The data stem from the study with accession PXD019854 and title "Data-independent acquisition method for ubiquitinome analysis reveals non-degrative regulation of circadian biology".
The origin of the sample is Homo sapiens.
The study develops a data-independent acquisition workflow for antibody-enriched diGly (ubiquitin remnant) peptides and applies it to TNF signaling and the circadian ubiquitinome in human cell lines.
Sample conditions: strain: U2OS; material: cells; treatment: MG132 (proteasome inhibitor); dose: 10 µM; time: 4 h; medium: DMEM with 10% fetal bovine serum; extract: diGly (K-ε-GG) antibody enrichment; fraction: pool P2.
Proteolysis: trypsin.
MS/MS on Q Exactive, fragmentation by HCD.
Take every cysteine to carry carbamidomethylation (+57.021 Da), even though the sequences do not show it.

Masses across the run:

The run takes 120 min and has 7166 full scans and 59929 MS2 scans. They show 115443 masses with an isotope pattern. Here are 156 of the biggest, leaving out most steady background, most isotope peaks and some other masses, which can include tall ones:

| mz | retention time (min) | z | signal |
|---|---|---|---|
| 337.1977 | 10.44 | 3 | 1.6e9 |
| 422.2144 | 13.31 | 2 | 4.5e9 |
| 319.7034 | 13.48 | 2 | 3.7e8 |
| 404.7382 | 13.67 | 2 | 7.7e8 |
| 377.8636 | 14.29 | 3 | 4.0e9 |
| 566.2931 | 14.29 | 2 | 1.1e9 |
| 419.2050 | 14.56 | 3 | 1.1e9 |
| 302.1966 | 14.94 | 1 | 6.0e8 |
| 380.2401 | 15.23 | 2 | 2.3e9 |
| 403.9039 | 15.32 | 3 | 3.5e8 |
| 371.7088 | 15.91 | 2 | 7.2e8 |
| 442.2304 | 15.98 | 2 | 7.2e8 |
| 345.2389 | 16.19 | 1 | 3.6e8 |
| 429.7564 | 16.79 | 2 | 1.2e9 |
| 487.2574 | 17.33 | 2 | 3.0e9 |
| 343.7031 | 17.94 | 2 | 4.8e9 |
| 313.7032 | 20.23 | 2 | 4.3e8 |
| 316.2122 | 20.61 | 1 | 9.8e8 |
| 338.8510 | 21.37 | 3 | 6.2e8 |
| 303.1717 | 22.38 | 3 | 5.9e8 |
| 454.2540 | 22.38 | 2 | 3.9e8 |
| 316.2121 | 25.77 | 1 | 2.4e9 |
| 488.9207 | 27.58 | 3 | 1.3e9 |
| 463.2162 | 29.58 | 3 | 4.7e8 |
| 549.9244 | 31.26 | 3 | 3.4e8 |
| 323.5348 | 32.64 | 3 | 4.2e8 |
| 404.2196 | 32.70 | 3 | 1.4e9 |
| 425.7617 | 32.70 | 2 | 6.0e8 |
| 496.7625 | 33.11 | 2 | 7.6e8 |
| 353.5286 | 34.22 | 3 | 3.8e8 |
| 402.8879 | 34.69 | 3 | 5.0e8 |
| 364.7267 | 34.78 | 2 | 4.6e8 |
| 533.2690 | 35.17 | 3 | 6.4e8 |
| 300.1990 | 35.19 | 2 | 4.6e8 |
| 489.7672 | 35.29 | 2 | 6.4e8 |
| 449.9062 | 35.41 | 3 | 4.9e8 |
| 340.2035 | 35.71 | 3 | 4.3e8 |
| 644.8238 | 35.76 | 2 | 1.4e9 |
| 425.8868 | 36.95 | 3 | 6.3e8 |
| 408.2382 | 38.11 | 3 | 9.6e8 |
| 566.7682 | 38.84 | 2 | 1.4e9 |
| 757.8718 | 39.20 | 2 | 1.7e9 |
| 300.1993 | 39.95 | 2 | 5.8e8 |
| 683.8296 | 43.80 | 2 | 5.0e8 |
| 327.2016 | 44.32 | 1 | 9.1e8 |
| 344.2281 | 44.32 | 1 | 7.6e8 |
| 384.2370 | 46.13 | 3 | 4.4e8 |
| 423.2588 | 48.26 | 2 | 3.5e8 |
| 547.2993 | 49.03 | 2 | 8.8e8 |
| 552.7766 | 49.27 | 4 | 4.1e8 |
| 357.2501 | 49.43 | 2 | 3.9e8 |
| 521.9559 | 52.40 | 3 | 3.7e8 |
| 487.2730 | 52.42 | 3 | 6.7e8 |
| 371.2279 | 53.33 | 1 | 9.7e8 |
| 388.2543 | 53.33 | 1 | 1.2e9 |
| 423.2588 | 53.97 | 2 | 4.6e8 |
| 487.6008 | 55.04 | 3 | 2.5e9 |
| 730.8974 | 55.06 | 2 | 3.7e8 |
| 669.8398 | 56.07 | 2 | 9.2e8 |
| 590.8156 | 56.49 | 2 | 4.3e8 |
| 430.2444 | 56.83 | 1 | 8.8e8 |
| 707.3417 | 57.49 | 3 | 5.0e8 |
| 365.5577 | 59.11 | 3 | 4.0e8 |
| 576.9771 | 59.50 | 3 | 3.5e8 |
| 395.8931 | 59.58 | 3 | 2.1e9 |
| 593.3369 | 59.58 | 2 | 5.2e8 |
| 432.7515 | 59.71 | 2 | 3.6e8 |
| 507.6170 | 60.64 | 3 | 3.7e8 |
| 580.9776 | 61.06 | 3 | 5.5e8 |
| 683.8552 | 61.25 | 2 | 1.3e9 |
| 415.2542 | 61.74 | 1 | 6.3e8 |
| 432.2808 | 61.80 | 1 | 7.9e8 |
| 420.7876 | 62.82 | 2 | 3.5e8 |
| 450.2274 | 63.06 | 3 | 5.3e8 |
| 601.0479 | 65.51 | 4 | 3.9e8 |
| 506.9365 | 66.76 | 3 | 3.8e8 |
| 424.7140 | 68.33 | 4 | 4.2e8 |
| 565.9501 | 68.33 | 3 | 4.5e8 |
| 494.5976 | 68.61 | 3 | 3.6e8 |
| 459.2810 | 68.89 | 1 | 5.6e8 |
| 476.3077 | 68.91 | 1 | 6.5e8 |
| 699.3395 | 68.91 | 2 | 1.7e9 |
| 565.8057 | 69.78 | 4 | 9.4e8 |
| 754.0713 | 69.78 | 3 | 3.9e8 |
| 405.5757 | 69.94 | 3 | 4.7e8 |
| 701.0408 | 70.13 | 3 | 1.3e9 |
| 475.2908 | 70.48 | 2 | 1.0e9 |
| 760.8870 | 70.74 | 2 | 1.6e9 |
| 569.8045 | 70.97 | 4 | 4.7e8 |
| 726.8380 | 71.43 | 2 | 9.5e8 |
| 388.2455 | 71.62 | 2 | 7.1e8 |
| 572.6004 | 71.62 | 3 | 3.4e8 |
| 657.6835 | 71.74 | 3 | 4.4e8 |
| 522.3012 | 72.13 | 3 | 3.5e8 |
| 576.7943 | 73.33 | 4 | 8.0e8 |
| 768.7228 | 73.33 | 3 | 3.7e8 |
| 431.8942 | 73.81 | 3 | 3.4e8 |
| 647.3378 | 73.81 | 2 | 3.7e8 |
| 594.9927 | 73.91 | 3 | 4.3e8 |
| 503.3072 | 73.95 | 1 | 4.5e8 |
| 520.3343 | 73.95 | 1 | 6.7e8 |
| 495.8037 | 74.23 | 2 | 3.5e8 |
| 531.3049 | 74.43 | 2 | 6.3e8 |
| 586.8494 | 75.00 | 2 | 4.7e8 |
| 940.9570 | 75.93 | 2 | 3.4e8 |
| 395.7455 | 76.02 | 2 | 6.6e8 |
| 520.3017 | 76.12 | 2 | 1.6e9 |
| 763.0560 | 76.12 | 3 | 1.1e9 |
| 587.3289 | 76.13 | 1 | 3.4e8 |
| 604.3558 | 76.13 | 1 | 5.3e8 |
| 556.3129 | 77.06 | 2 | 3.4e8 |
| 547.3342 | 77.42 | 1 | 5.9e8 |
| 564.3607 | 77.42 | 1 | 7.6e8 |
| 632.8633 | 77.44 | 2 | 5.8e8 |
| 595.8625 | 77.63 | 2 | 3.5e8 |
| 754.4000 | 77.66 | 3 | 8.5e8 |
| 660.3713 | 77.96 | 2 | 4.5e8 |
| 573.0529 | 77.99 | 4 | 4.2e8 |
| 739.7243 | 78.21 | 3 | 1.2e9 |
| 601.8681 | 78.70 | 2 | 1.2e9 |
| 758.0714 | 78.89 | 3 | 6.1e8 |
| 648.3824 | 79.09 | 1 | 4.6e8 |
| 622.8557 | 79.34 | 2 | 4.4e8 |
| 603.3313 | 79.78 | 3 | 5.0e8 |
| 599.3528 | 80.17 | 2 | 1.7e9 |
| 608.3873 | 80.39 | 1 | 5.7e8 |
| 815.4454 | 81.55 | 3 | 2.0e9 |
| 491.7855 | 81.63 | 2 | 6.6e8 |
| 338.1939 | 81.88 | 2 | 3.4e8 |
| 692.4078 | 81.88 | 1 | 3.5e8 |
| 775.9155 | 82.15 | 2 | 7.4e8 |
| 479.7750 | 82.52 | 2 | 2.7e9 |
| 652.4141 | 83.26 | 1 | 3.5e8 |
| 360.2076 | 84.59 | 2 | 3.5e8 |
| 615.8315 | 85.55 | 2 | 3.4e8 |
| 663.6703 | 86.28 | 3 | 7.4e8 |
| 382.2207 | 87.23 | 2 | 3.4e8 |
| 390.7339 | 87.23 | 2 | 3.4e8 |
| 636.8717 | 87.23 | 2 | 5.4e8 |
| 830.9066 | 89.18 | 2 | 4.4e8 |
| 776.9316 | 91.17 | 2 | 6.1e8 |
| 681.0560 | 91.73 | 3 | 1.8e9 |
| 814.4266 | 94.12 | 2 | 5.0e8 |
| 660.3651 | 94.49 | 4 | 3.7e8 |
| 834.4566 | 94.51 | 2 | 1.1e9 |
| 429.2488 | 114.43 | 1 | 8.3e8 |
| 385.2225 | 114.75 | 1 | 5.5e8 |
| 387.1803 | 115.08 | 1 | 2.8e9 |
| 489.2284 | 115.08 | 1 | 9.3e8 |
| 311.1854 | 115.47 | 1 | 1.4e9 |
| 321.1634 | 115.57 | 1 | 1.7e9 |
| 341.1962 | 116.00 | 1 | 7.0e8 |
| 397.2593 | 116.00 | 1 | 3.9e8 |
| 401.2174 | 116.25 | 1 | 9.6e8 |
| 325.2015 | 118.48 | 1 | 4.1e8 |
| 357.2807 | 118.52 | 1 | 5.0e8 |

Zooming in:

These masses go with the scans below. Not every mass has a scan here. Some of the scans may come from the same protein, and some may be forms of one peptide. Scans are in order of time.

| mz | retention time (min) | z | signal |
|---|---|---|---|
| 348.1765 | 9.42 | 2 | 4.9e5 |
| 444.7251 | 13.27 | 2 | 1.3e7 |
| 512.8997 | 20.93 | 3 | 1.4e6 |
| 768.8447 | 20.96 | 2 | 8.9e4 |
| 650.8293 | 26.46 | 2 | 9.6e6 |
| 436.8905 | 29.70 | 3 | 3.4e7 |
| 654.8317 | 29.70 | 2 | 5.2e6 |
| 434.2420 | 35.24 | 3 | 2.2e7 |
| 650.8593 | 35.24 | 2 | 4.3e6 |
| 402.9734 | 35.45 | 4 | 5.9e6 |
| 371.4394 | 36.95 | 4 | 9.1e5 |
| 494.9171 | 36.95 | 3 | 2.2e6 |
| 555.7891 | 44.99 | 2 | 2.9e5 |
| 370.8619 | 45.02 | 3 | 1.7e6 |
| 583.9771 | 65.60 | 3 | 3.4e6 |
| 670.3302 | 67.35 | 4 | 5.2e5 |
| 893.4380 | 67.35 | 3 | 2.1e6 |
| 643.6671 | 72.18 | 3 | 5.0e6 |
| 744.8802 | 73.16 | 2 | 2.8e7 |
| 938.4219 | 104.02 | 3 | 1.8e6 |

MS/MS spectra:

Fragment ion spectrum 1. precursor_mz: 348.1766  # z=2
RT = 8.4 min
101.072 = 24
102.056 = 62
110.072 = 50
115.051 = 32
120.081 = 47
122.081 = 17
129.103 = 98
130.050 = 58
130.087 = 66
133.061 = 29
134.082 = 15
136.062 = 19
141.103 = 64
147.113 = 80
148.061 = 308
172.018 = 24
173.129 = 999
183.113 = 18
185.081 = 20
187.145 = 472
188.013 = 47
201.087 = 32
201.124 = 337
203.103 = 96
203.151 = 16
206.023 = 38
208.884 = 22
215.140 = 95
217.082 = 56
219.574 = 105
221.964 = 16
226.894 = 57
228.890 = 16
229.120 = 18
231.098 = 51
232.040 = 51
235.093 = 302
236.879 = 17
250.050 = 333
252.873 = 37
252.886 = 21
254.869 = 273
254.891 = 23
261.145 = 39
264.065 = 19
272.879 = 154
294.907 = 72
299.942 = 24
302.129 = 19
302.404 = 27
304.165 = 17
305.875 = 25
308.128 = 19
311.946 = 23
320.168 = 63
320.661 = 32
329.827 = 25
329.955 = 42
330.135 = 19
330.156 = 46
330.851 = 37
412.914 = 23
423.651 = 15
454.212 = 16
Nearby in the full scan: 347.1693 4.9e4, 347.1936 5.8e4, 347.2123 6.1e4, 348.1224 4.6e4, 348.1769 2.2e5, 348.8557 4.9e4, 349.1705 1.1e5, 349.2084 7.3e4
Likeliest peptide: not identified

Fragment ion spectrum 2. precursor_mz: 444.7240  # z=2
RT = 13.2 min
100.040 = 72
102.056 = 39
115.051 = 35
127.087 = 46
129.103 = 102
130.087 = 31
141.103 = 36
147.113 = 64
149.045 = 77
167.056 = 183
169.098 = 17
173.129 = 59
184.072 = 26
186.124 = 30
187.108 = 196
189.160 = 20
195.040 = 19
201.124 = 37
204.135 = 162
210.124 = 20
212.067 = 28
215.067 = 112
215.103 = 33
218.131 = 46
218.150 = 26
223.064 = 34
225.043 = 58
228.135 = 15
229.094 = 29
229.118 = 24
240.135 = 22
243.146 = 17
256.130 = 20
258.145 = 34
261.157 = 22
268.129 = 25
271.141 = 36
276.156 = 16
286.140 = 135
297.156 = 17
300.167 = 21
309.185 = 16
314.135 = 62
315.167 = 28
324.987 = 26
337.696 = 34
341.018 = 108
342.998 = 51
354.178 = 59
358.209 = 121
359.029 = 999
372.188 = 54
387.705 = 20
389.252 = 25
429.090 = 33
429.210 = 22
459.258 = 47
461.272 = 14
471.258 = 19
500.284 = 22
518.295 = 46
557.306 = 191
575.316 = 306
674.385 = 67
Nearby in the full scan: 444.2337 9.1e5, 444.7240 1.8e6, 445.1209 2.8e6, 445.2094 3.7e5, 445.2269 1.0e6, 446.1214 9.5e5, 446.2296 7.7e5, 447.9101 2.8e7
Likeliest peptide: (ac)-GDVEK(gg)GK, probability 0.95
What each peak is: y4 575.316; y2-NH3 187.108; y4-H2O 557.306; y2 204.135; a3 286.140; b2 215.067; y1-H2O 129.103; b1 100.040; y5 674.385; y1 147.113; b3 314.135; imm. E 102.056; y5(2+) 337.696; y1-NH3 130.087; y2-H2O 186.124; int. EK(gg)G 429.210; int. VEK(gg) 471.258

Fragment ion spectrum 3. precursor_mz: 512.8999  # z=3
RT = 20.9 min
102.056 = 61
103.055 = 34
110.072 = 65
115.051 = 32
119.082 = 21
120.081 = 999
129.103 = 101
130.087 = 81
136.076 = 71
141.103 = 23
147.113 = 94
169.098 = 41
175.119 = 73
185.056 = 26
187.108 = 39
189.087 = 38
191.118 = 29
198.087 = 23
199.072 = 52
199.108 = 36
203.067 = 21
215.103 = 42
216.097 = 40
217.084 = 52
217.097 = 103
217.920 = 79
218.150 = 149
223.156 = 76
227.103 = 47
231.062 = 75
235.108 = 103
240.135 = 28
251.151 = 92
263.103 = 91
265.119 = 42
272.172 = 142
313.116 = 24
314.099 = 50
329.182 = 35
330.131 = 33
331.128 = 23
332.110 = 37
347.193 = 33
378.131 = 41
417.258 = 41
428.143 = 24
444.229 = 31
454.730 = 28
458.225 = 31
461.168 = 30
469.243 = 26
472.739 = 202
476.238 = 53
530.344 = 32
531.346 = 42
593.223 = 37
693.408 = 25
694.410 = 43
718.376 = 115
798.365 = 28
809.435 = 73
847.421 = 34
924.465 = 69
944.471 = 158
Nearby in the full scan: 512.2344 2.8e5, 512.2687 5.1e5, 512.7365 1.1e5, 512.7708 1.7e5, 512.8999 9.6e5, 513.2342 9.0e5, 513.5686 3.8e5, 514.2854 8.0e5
Likeliest peptide: FDDTNPEK(gg)EEAK, probability 0.99
What each peak is: imm. F 120.081; y7(2+) 472.739; y7 944.471; y2 218.150; y5 718.376; a2 235.108; y1-H2O 129.103; y1 147.113; b2 263.103; y1-NH3 130.087; int. DD 231.062; imm. E 102.056; y4 476.238; int. DT 217.084; int. DT-H2O 199.072; int. DDT-H2O 314.099; int. PE 227.103; b3 378.131; int. TN 216.097; int. DT-CO 189.087; b5 593.223; int. DDT 332.110; int. PE-CO 199.108; y3-H2O 329.182; y6 847.421; int. EEA 330.131; y3 347.193; y4-H2O 458.225; b4-H2O 461.168; int. PEK(gg)EEA 798.365; int. PEK(gg) 469.243; int. DTN-H2O 313.116; int. TN-H2O 198.087; int. DTN 331.128; int. DD-CO 203.067

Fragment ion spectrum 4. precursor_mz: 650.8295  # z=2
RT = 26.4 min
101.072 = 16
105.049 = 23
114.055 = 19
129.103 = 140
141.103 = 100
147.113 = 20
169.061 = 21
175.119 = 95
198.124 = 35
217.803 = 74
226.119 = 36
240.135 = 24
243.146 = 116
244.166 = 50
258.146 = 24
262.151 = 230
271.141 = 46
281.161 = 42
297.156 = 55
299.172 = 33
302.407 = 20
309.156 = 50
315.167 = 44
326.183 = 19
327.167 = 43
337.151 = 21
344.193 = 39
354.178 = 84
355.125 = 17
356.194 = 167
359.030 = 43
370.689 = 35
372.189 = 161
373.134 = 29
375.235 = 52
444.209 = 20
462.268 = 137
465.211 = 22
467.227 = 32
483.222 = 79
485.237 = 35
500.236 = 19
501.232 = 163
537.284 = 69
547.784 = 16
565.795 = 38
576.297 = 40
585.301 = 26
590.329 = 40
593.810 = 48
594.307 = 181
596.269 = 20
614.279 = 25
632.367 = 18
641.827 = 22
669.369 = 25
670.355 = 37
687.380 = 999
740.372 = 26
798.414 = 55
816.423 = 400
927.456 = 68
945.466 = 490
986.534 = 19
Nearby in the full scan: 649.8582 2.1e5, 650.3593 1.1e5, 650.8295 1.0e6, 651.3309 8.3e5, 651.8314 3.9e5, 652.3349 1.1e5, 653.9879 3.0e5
Likeliest peptide: (ac)-AK(gg)EEPQSISR, probability 0.99
What each peak is: y6 687.380; y8 945.466; y7 816.423; y2 262.151; y9(2+) 594.307; b2 356.194; int. K(gg)EE 501.232; int. K(gg)E 372.189; y4 462.268; y1 175.119; int. K(gg)E-H2O 354.178; int. K(gg)EE-H2O 483.222; y8-H2O 927.456; y7-H2O 798.414; y3 375.235; y5 590.329; y6(2+) 344.193; y6-NH3 670.355; int. PQ 226.119; int. PQ-CO 198.124; b3 485.237; b3-H2O 467.227; y9-H2O(2+) 585.301; b4 614.279; y6-H2O 669.369; precursor-H2O(2+) 641.827; b4-H2O 596.269; b1 114.055; imm. Q 101.072

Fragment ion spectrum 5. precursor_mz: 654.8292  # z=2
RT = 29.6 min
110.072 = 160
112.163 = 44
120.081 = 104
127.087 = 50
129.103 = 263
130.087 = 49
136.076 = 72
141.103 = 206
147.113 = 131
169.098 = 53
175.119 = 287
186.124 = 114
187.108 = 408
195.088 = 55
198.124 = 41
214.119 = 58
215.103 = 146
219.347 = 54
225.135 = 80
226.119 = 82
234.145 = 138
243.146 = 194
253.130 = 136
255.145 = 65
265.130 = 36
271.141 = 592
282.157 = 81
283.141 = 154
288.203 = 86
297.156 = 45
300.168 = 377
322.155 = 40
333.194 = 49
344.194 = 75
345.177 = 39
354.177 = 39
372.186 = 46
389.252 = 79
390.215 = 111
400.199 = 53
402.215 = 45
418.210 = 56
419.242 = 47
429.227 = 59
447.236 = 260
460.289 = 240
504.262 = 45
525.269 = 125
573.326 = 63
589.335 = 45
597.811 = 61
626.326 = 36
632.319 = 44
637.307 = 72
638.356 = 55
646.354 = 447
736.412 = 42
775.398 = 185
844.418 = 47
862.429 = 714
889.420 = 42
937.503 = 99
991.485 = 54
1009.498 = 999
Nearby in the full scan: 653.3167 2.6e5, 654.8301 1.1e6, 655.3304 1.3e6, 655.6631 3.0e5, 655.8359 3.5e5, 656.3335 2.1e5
Likeliest peptide: GK(gg)FSEGEATLR, probability 0.99
What each peak is: y9 1009.498; y8 862.429; y6 646.354; b2 300.168; y1 175.119; b3 447.236; y4 460.289; y7 775.398; b2-NH3 283.141; int. K(gg)F 390.215; imm. F 120.081; y2 288.203; b2-H2O 282.157; y3 389.252; b3-H2O 429.227; y9-H2O 991.485; a3 419.242; y8-H2O 844.418; y5 589.335; y10(2+) 626.326

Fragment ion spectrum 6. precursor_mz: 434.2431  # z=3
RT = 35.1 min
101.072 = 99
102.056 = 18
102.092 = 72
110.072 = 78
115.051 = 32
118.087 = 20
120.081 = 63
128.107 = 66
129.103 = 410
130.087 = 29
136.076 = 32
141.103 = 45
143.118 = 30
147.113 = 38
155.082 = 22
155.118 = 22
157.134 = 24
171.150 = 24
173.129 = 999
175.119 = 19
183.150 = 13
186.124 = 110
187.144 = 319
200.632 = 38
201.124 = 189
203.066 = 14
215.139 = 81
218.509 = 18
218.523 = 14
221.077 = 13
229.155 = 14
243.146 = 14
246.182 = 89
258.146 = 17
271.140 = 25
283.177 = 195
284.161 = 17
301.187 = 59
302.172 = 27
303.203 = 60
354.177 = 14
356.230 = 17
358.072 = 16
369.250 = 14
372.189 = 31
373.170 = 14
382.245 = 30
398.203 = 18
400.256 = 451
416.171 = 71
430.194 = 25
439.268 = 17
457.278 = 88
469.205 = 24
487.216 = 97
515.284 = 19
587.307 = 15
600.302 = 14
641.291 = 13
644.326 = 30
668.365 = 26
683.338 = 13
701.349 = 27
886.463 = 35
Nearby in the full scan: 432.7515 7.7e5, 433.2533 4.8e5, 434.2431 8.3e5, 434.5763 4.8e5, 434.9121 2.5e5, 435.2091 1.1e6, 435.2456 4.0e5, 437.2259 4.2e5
Likeliest peptide: TVTLK(gg)EDPGKV, probability 0.99
What each peak is: a2 173.129; y4 400.256; int. TL-CO 187.144; int. PGK 283.177; b2 201.124; int. GK 186.124; int. K(gg)ED 487.216; y2 246.182; int. TLK(gg) 457.278; int. TL 215.139; y3 303.203; y4(2+) 200.632; y7 886.463; int. K(gg)E 372.189; y4-H2O 382.245; y6 644.326; b3 302.172; int. K(gg)ED-H2O 469.205; int. PG 155.082; y1 118.087; y5 515.284; imm. E 102.056; int. DPGK 398.203; b3-H2O 284.161; int. LK(gg) 356.230; int. TLK(gg)-H2O 439.268; y5(2+) 258.146; y2-NH3 229.155; int. LK(gg)ED 600.302; int. K(gg)E-H2O 354.177

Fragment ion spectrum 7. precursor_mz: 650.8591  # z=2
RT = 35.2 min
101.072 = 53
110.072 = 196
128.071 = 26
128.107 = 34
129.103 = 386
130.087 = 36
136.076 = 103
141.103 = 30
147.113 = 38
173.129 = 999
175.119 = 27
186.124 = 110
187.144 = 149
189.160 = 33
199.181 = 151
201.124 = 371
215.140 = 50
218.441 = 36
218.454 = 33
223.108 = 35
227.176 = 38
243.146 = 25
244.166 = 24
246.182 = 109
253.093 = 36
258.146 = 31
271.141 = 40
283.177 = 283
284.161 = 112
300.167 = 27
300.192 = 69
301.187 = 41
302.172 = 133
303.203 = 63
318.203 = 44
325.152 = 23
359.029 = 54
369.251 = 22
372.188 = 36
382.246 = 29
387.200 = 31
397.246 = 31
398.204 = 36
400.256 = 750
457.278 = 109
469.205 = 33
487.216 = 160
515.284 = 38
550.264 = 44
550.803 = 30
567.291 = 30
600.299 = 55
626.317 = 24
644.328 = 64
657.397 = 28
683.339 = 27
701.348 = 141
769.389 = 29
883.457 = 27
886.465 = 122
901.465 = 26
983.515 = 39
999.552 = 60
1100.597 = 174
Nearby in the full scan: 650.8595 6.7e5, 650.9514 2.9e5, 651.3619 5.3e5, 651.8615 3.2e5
The same neutral mass as scan 6, at another charge and at about the same time. Shared peaks include that scan's b3, y2, y3, y4, y5, y5(2+), y6 and y7.
Likeliest peptide: TVTLK(gg)EDPGKV, probability 0.99
What each peak is: a2 173.129; y4 400.256; b2 201.124; int. PGK 283.177; y9 1100.597; int. K(gg)ED 487.216; int. TL-CO 187.144; b3 302.172; y7 886.465; b3-H2O 284.161; int. GK 186.124; int. TLK(gg) 457.278; y2 246.182; y6 644.328; y3 303.203; y8 999.552; int. LK(gg)ED 600.299; int. TL 215.140; y5 515.284; int. K(gg)E 372.188; int. DPGK 398.204; int. K(gg)ED-H2O 469.205; y5(2+) 258.146; b4-H2O 397.246; y9(2+) 550.803; y4-H2O 382.246; b5 657.397; b7-H2O 883.457; b7 901.465; y6-H2O 626.317

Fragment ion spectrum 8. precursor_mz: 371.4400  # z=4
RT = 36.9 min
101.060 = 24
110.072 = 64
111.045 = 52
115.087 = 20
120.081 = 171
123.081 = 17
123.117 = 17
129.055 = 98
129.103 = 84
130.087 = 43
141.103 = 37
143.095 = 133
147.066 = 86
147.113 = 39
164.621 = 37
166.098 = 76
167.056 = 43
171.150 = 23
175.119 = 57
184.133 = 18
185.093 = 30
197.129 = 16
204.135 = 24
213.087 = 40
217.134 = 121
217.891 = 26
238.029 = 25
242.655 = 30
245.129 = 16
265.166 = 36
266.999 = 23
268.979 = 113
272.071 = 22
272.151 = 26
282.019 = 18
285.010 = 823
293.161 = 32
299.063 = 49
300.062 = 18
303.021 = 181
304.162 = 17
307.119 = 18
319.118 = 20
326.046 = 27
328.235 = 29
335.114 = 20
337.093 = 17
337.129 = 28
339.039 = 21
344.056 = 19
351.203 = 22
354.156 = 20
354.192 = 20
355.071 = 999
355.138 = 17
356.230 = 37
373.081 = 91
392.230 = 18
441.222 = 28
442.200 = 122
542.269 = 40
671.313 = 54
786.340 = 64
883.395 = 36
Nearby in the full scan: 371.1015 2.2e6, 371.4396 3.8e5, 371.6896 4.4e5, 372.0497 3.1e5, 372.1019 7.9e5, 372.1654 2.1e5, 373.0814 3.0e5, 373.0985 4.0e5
Likeliest peptide: K(gg)LPFPDETHER, probability 0.99
What each peak is: imm. F 120.081; y7(2+) 442.200; y6 786.340; imm. H 110.072; y1 175.119; y5 671.313; y4 542.269; b2 356.230; y7 883.395; a2 328.235; y3 441.222; y2 304.162

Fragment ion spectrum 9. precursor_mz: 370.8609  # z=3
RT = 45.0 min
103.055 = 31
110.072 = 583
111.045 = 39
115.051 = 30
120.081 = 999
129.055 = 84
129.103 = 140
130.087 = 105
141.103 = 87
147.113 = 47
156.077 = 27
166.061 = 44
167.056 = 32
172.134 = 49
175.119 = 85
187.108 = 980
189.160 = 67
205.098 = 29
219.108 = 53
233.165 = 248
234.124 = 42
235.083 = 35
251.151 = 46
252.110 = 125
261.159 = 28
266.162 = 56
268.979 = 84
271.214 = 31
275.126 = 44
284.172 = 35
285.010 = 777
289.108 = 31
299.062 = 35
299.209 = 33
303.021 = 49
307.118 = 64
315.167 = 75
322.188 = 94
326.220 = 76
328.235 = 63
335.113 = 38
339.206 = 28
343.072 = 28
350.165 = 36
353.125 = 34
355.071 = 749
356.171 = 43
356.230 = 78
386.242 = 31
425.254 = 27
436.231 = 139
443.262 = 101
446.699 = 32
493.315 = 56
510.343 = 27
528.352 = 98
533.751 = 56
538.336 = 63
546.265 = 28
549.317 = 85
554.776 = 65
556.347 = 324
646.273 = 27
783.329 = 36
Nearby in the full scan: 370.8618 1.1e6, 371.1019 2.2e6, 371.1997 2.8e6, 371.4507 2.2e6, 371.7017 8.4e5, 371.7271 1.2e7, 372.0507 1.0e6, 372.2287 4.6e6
Likeliest peptide: FGDK(gg)LNFR, probability 0.95
What each peak is: imm. F 120.081; y3 436.231; y2 322.188; y1 175.119; y4 549.317; b2 205.098

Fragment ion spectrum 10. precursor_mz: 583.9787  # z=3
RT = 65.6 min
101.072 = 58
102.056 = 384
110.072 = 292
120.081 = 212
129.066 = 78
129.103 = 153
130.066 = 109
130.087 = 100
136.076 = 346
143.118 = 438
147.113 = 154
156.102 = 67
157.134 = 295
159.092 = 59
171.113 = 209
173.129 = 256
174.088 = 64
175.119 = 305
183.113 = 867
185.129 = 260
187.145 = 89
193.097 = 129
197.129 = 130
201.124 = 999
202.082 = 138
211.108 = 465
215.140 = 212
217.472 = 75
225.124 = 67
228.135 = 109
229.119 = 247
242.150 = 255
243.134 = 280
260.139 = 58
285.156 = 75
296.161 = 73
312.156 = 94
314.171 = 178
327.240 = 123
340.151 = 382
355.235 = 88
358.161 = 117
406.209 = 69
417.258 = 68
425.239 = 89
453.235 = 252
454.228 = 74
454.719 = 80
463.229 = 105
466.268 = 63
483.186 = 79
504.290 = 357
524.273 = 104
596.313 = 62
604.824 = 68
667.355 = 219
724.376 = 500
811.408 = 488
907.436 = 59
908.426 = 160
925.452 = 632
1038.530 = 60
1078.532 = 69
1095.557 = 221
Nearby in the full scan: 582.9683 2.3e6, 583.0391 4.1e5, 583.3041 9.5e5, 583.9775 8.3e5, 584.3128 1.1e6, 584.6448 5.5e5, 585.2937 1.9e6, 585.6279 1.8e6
Likeliest peptide: EVELALGINSGYSK(gg)R, probability 0.99
What each peak is: a2 201.124; y7 925.452; y5 724.376; y6 811.408; b2-H2O 211.108; int. LG-CO 143.118; a1 102.056; b3-H2O 340.151; y3 504.290; imm. Y 136.076; y1 175.119; int. LA-CO 157.134; int. EL 243.134; int. LA 185.129; int. ALG 242.150; b4-H2O 453.235; b2 229.119; y9 1095.557; y4 667.355; int. EL-CO 215.140; int. LG 171.113; int. ELA 314.171; y7-NH3 908.426; int. NS 202.082; b3 358.161; int. IN 228.135; y7(2+) 463.229; b5-H2O 524.273; int. LALG 355.235; y7-NH3(2+) 454.719; int. GIN 285.156; y7-H2O(2+) 454.228; int. ELA-H2O 296.161; y9-NH3 1078.532; y6(2+) 406.209; y2 417.258; y10(2+) 604.824; int. EL-H2O 225.124; int. NS-CO 174.088; y10-NH3(2+) 596.313; y8 1038.530; y7-H2O 907.436

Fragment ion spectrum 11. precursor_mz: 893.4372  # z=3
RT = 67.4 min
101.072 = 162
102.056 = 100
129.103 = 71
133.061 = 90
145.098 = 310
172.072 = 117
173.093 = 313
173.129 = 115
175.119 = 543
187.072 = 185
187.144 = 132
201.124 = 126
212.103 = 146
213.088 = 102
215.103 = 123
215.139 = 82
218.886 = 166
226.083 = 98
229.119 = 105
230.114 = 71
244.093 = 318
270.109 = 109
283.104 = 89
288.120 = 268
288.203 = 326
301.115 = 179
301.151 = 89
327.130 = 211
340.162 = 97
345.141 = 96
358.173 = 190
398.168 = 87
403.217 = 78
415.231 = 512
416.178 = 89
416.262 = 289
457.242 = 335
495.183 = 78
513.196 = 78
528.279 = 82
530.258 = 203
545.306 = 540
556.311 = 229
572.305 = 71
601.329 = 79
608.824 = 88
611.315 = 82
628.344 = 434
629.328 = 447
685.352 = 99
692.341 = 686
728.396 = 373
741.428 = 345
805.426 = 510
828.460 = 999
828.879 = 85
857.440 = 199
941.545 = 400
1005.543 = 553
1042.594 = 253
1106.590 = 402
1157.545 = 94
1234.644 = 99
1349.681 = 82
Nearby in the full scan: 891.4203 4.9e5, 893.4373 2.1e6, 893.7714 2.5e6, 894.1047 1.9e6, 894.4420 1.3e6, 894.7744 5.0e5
Likeliest peptide: TAK(gg)DVVENGETADQTLSLM(ox)EQLR, probability 0.99
What each peak is: y7-CH4SO 828.460; y5 692.341; y8 1005.543; y1 175.119; y4 545.306; b3 415.231; y6 805.426; b5 629.328; y5-CH4SO 628.344; y9 1106.590; y8-CH4SO 941.545; b6 728.396; y6-CH4SO 741.428; int. K(gg)DV 457.242; y2 288.203; int. EN 244.093; b2 173.093; a2 145.098; y3 416.262; int. GET 288.120; y9-CH4SO 1042.594; int. K(gg)DVV 556.311; int. DQT-H2O 327.130; b4 530.258; b7 857.440; int. K(gg)D 358.173; int. GE 187.072; int. ENG 301.115; imm. Q 101.072; int. QT-H2O 212.103; int. TL-CO 187.144; int. LS 201.124; int. DV 215.103; int. NG 172.072; int. LS-CO 173.129; int. GET-H2O 270.109; int. VE 229.119; imm. E 102.056; y10 1234.644; int. EN-H2O 226.083; int. DQT 345.141; b10 1157.545; int. TADQ 416.178; int. ENG-H2O 283.104; y10-H2O(2+) 608.824; b15-NH3(2+) 828.879; int. TL 215.139; b5-H2O 611.315; y11 1349.681; y4-NH3 528.279; a5 601.329; y6(2+) 403.217; int. QT 230.114

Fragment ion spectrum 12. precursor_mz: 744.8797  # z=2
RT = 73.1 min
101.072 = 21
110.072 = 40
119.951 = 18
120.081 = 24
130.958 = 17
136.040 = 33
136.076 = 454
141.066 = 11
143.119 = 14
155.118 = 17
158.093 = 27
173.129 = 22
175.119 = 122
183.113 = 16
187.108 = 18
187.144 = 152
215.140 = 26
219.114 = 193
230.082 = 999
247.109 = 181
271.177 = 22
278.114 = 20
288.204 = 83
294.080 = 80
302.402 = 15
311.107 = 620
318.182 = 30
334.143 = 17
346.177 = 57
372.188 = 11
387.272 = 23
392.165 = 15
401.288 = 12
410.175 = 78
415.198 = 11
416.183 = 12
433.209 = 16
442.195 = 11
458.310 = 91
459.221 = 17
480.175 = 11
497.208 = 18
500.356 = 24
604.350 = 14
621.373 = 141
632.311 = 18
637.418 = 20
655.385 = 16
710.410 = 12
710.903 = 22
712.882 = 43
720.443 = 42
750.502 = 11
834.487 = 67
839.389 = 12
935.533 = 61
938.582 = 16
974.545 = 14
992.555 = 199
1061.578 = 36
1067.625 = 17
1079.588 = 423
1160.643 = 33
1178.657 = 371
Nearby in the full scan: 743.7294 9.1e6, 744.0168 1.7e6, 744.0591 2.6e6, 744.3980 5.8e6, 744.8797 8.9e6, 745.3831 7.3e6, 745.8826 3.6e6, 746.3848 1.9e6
Likeliest peptide: YM(ox)VSGTNVYGILR, probability 0.99
What each peak is: b2 311.107; imm. Y 136.076; y10 1079.588; y11 1178.657; y9 992.555; b2-CH4SO 247.109; y5 621.373; y1 175.119; y4 458.310; y2 288.204; b3 410.175; y7 834.487; y8 935.533; b3-CH4SO 346.177; precursor-CH4SO(2+) 712.882; y6 720.443; y10-H2O 1061.578; y11-H2O 1160.643; y1-NH3 158.093; y2-NH3 271.177; int. VS 187.108; b4 497.208; int. M(ox)VS 334.143; b4-CH4SO 433.209; b3-H2O 392.165; y9-H2O 974.545; y5-NH3 604.350; y3 401.288; int. GTNV 372.188

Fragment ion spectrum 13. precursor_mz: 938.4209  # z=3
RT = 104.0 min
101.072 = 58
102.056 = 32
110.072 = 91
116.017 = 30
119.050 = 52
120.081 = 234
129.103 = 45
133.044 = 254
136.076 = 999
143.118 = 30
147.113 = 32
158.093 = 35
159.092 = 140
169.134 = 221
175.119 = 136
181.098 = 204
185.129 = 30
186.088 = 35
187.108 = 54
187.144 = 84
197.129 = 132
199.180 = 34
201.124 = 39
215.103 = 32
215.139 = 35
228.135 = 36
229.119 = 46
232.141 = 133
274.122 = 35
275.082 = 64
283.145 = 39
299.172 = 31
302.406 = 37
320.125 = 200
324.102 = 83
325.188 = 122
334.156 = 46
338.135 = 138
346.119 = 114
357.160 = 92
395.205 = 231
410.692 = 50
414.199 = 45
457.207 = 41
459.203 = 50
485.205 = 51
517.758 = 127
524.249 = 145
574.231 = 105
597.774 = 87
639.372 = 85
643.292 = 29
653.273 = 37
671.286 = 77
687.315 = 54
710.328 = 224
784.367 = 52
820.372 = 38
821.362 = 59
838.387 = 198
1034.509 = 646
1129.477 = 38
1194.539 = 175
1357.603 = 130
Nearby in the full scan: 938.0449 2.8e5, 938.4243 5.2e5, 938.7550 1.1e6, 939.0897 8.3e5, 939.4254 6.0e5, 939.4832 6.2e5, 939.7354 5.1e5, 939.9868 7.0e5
Likeliest peptide: SSYFWLCNALDVYCPVQWEYGR, probability 0.99
What each peak is: imm. Y 136.076; y8 1034.509; imm. C(cam) 133.044; imm. F 120.081; y3 395.205; y5 710.328; int. PV-CO 169.134; b3-H2O 320.125; y6 838.387; y9 1194.539; y4 524.249; imm. W 159.092; b3 338.135; y1 175.119; y2 232.141; int. PV 197.129; b11 1357.603; y8(2+) 517.758; int. PVQ 325.188; int. CNA 346.119; int. CPV 357.160; y9(2+) 597.774; int. YC 324.102; b5 671.286; int. CN 275.082; y6-NH3 821.362; imm. Q 101.072; int. DV-CO 187.108; b6 784.367; b4 485.205; int. LCNA 459.203; y6-H2O(2+) 410.692; int. FW 334.156; int. LD 229.119; int. NALD 414.199; a4 457.207; int. LD-CO 201.124; y6-H2O 820.372; b9 1129.477; b5-H2O 653.273; int. VQ 228.135; y1-NH3 158.093; int. NA 186.088; int. LC 274.122; int. DV 215.103; imm. E 102.056; int. NAL 299.172; int. AL 185.129; a5 643.292

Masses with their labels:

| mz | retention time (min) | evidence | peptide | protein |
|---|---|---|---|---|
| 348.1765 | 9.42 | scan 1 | no label | - |
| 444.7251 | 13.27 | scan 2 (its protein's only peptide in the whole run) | (ac)-GDVEK(gg)GK | CYCS (rests on one peptide) |
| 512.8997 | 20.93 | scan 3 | FDDTNPEK(gg)EEAK | QARS1 |
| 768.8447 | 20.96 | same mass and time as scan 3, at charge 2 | FDDTNPEK(gg)EEAK | QARS1 |
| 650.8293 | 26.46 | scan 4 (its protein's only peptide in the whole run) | (ac)-AK(gg)EEPQSISR | LDAF1 (rests on one peptide) |
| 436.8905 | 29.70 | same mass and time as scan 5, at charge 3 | GK(gg)FSEGEATLR | QARS1 |
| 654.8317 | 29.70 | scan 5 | GK(gg)FSEGEATLR | QARS1 |
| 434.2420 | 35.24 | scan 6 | TVTLK(gg)EDPGKV | QARS1 |
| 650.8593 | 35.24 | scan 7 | TVTLK(gg)EDPGKV | QARS1 |
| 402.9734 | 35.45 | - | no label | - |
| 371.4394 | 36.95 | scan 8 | K(gg)LPFPDETHER | GPAA1 |
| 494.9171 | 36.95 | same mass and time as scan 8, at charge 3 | K(gg)LPFPDETHER | GPAA1 |
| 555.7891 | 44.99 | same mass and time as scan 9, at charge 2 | FGDK(gg)LNFR | PMAIP1 |
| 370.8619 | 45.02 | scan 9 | FGDK(gg)LNFR | PMAIP1 |
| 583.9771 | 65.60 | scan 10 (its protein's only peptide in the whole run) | EVELALGINSGYSK(gg)R | PLD2 (rests on one peptide) |
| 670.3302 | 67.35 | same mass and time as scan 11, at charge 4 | TAK(gg)DVVENGETADQTLSLM(ox)EQLR | QARS1 |
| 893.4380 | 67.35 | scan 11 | TAK(gg)DVVENGETADQTLSLM(ox)EQLR | QARS1 |
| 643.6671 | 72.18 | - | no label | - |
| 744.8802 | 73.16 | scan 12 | YM(ox)VSGTNVYGILR | GPAA1 |
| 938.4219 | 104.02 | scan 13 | SSYFWLCNALDVYCPVQWEYGR | QARS1 |

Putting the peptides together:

- Scans 3, 5, 6, 7, 11 and 13: 5 peptides of Glutamine--tRNA ligase (QARS1, P47897). These scans cover residues 203-225, 302-313, 393-403, 465-486 and 765-775 of its 775 residues.
- Scans 8 and 12: 2 peptides of GPI-anchor transamidase component GPAA1 (GPAA1, O43292). These scans cover residues 111-134 of its 621 residues.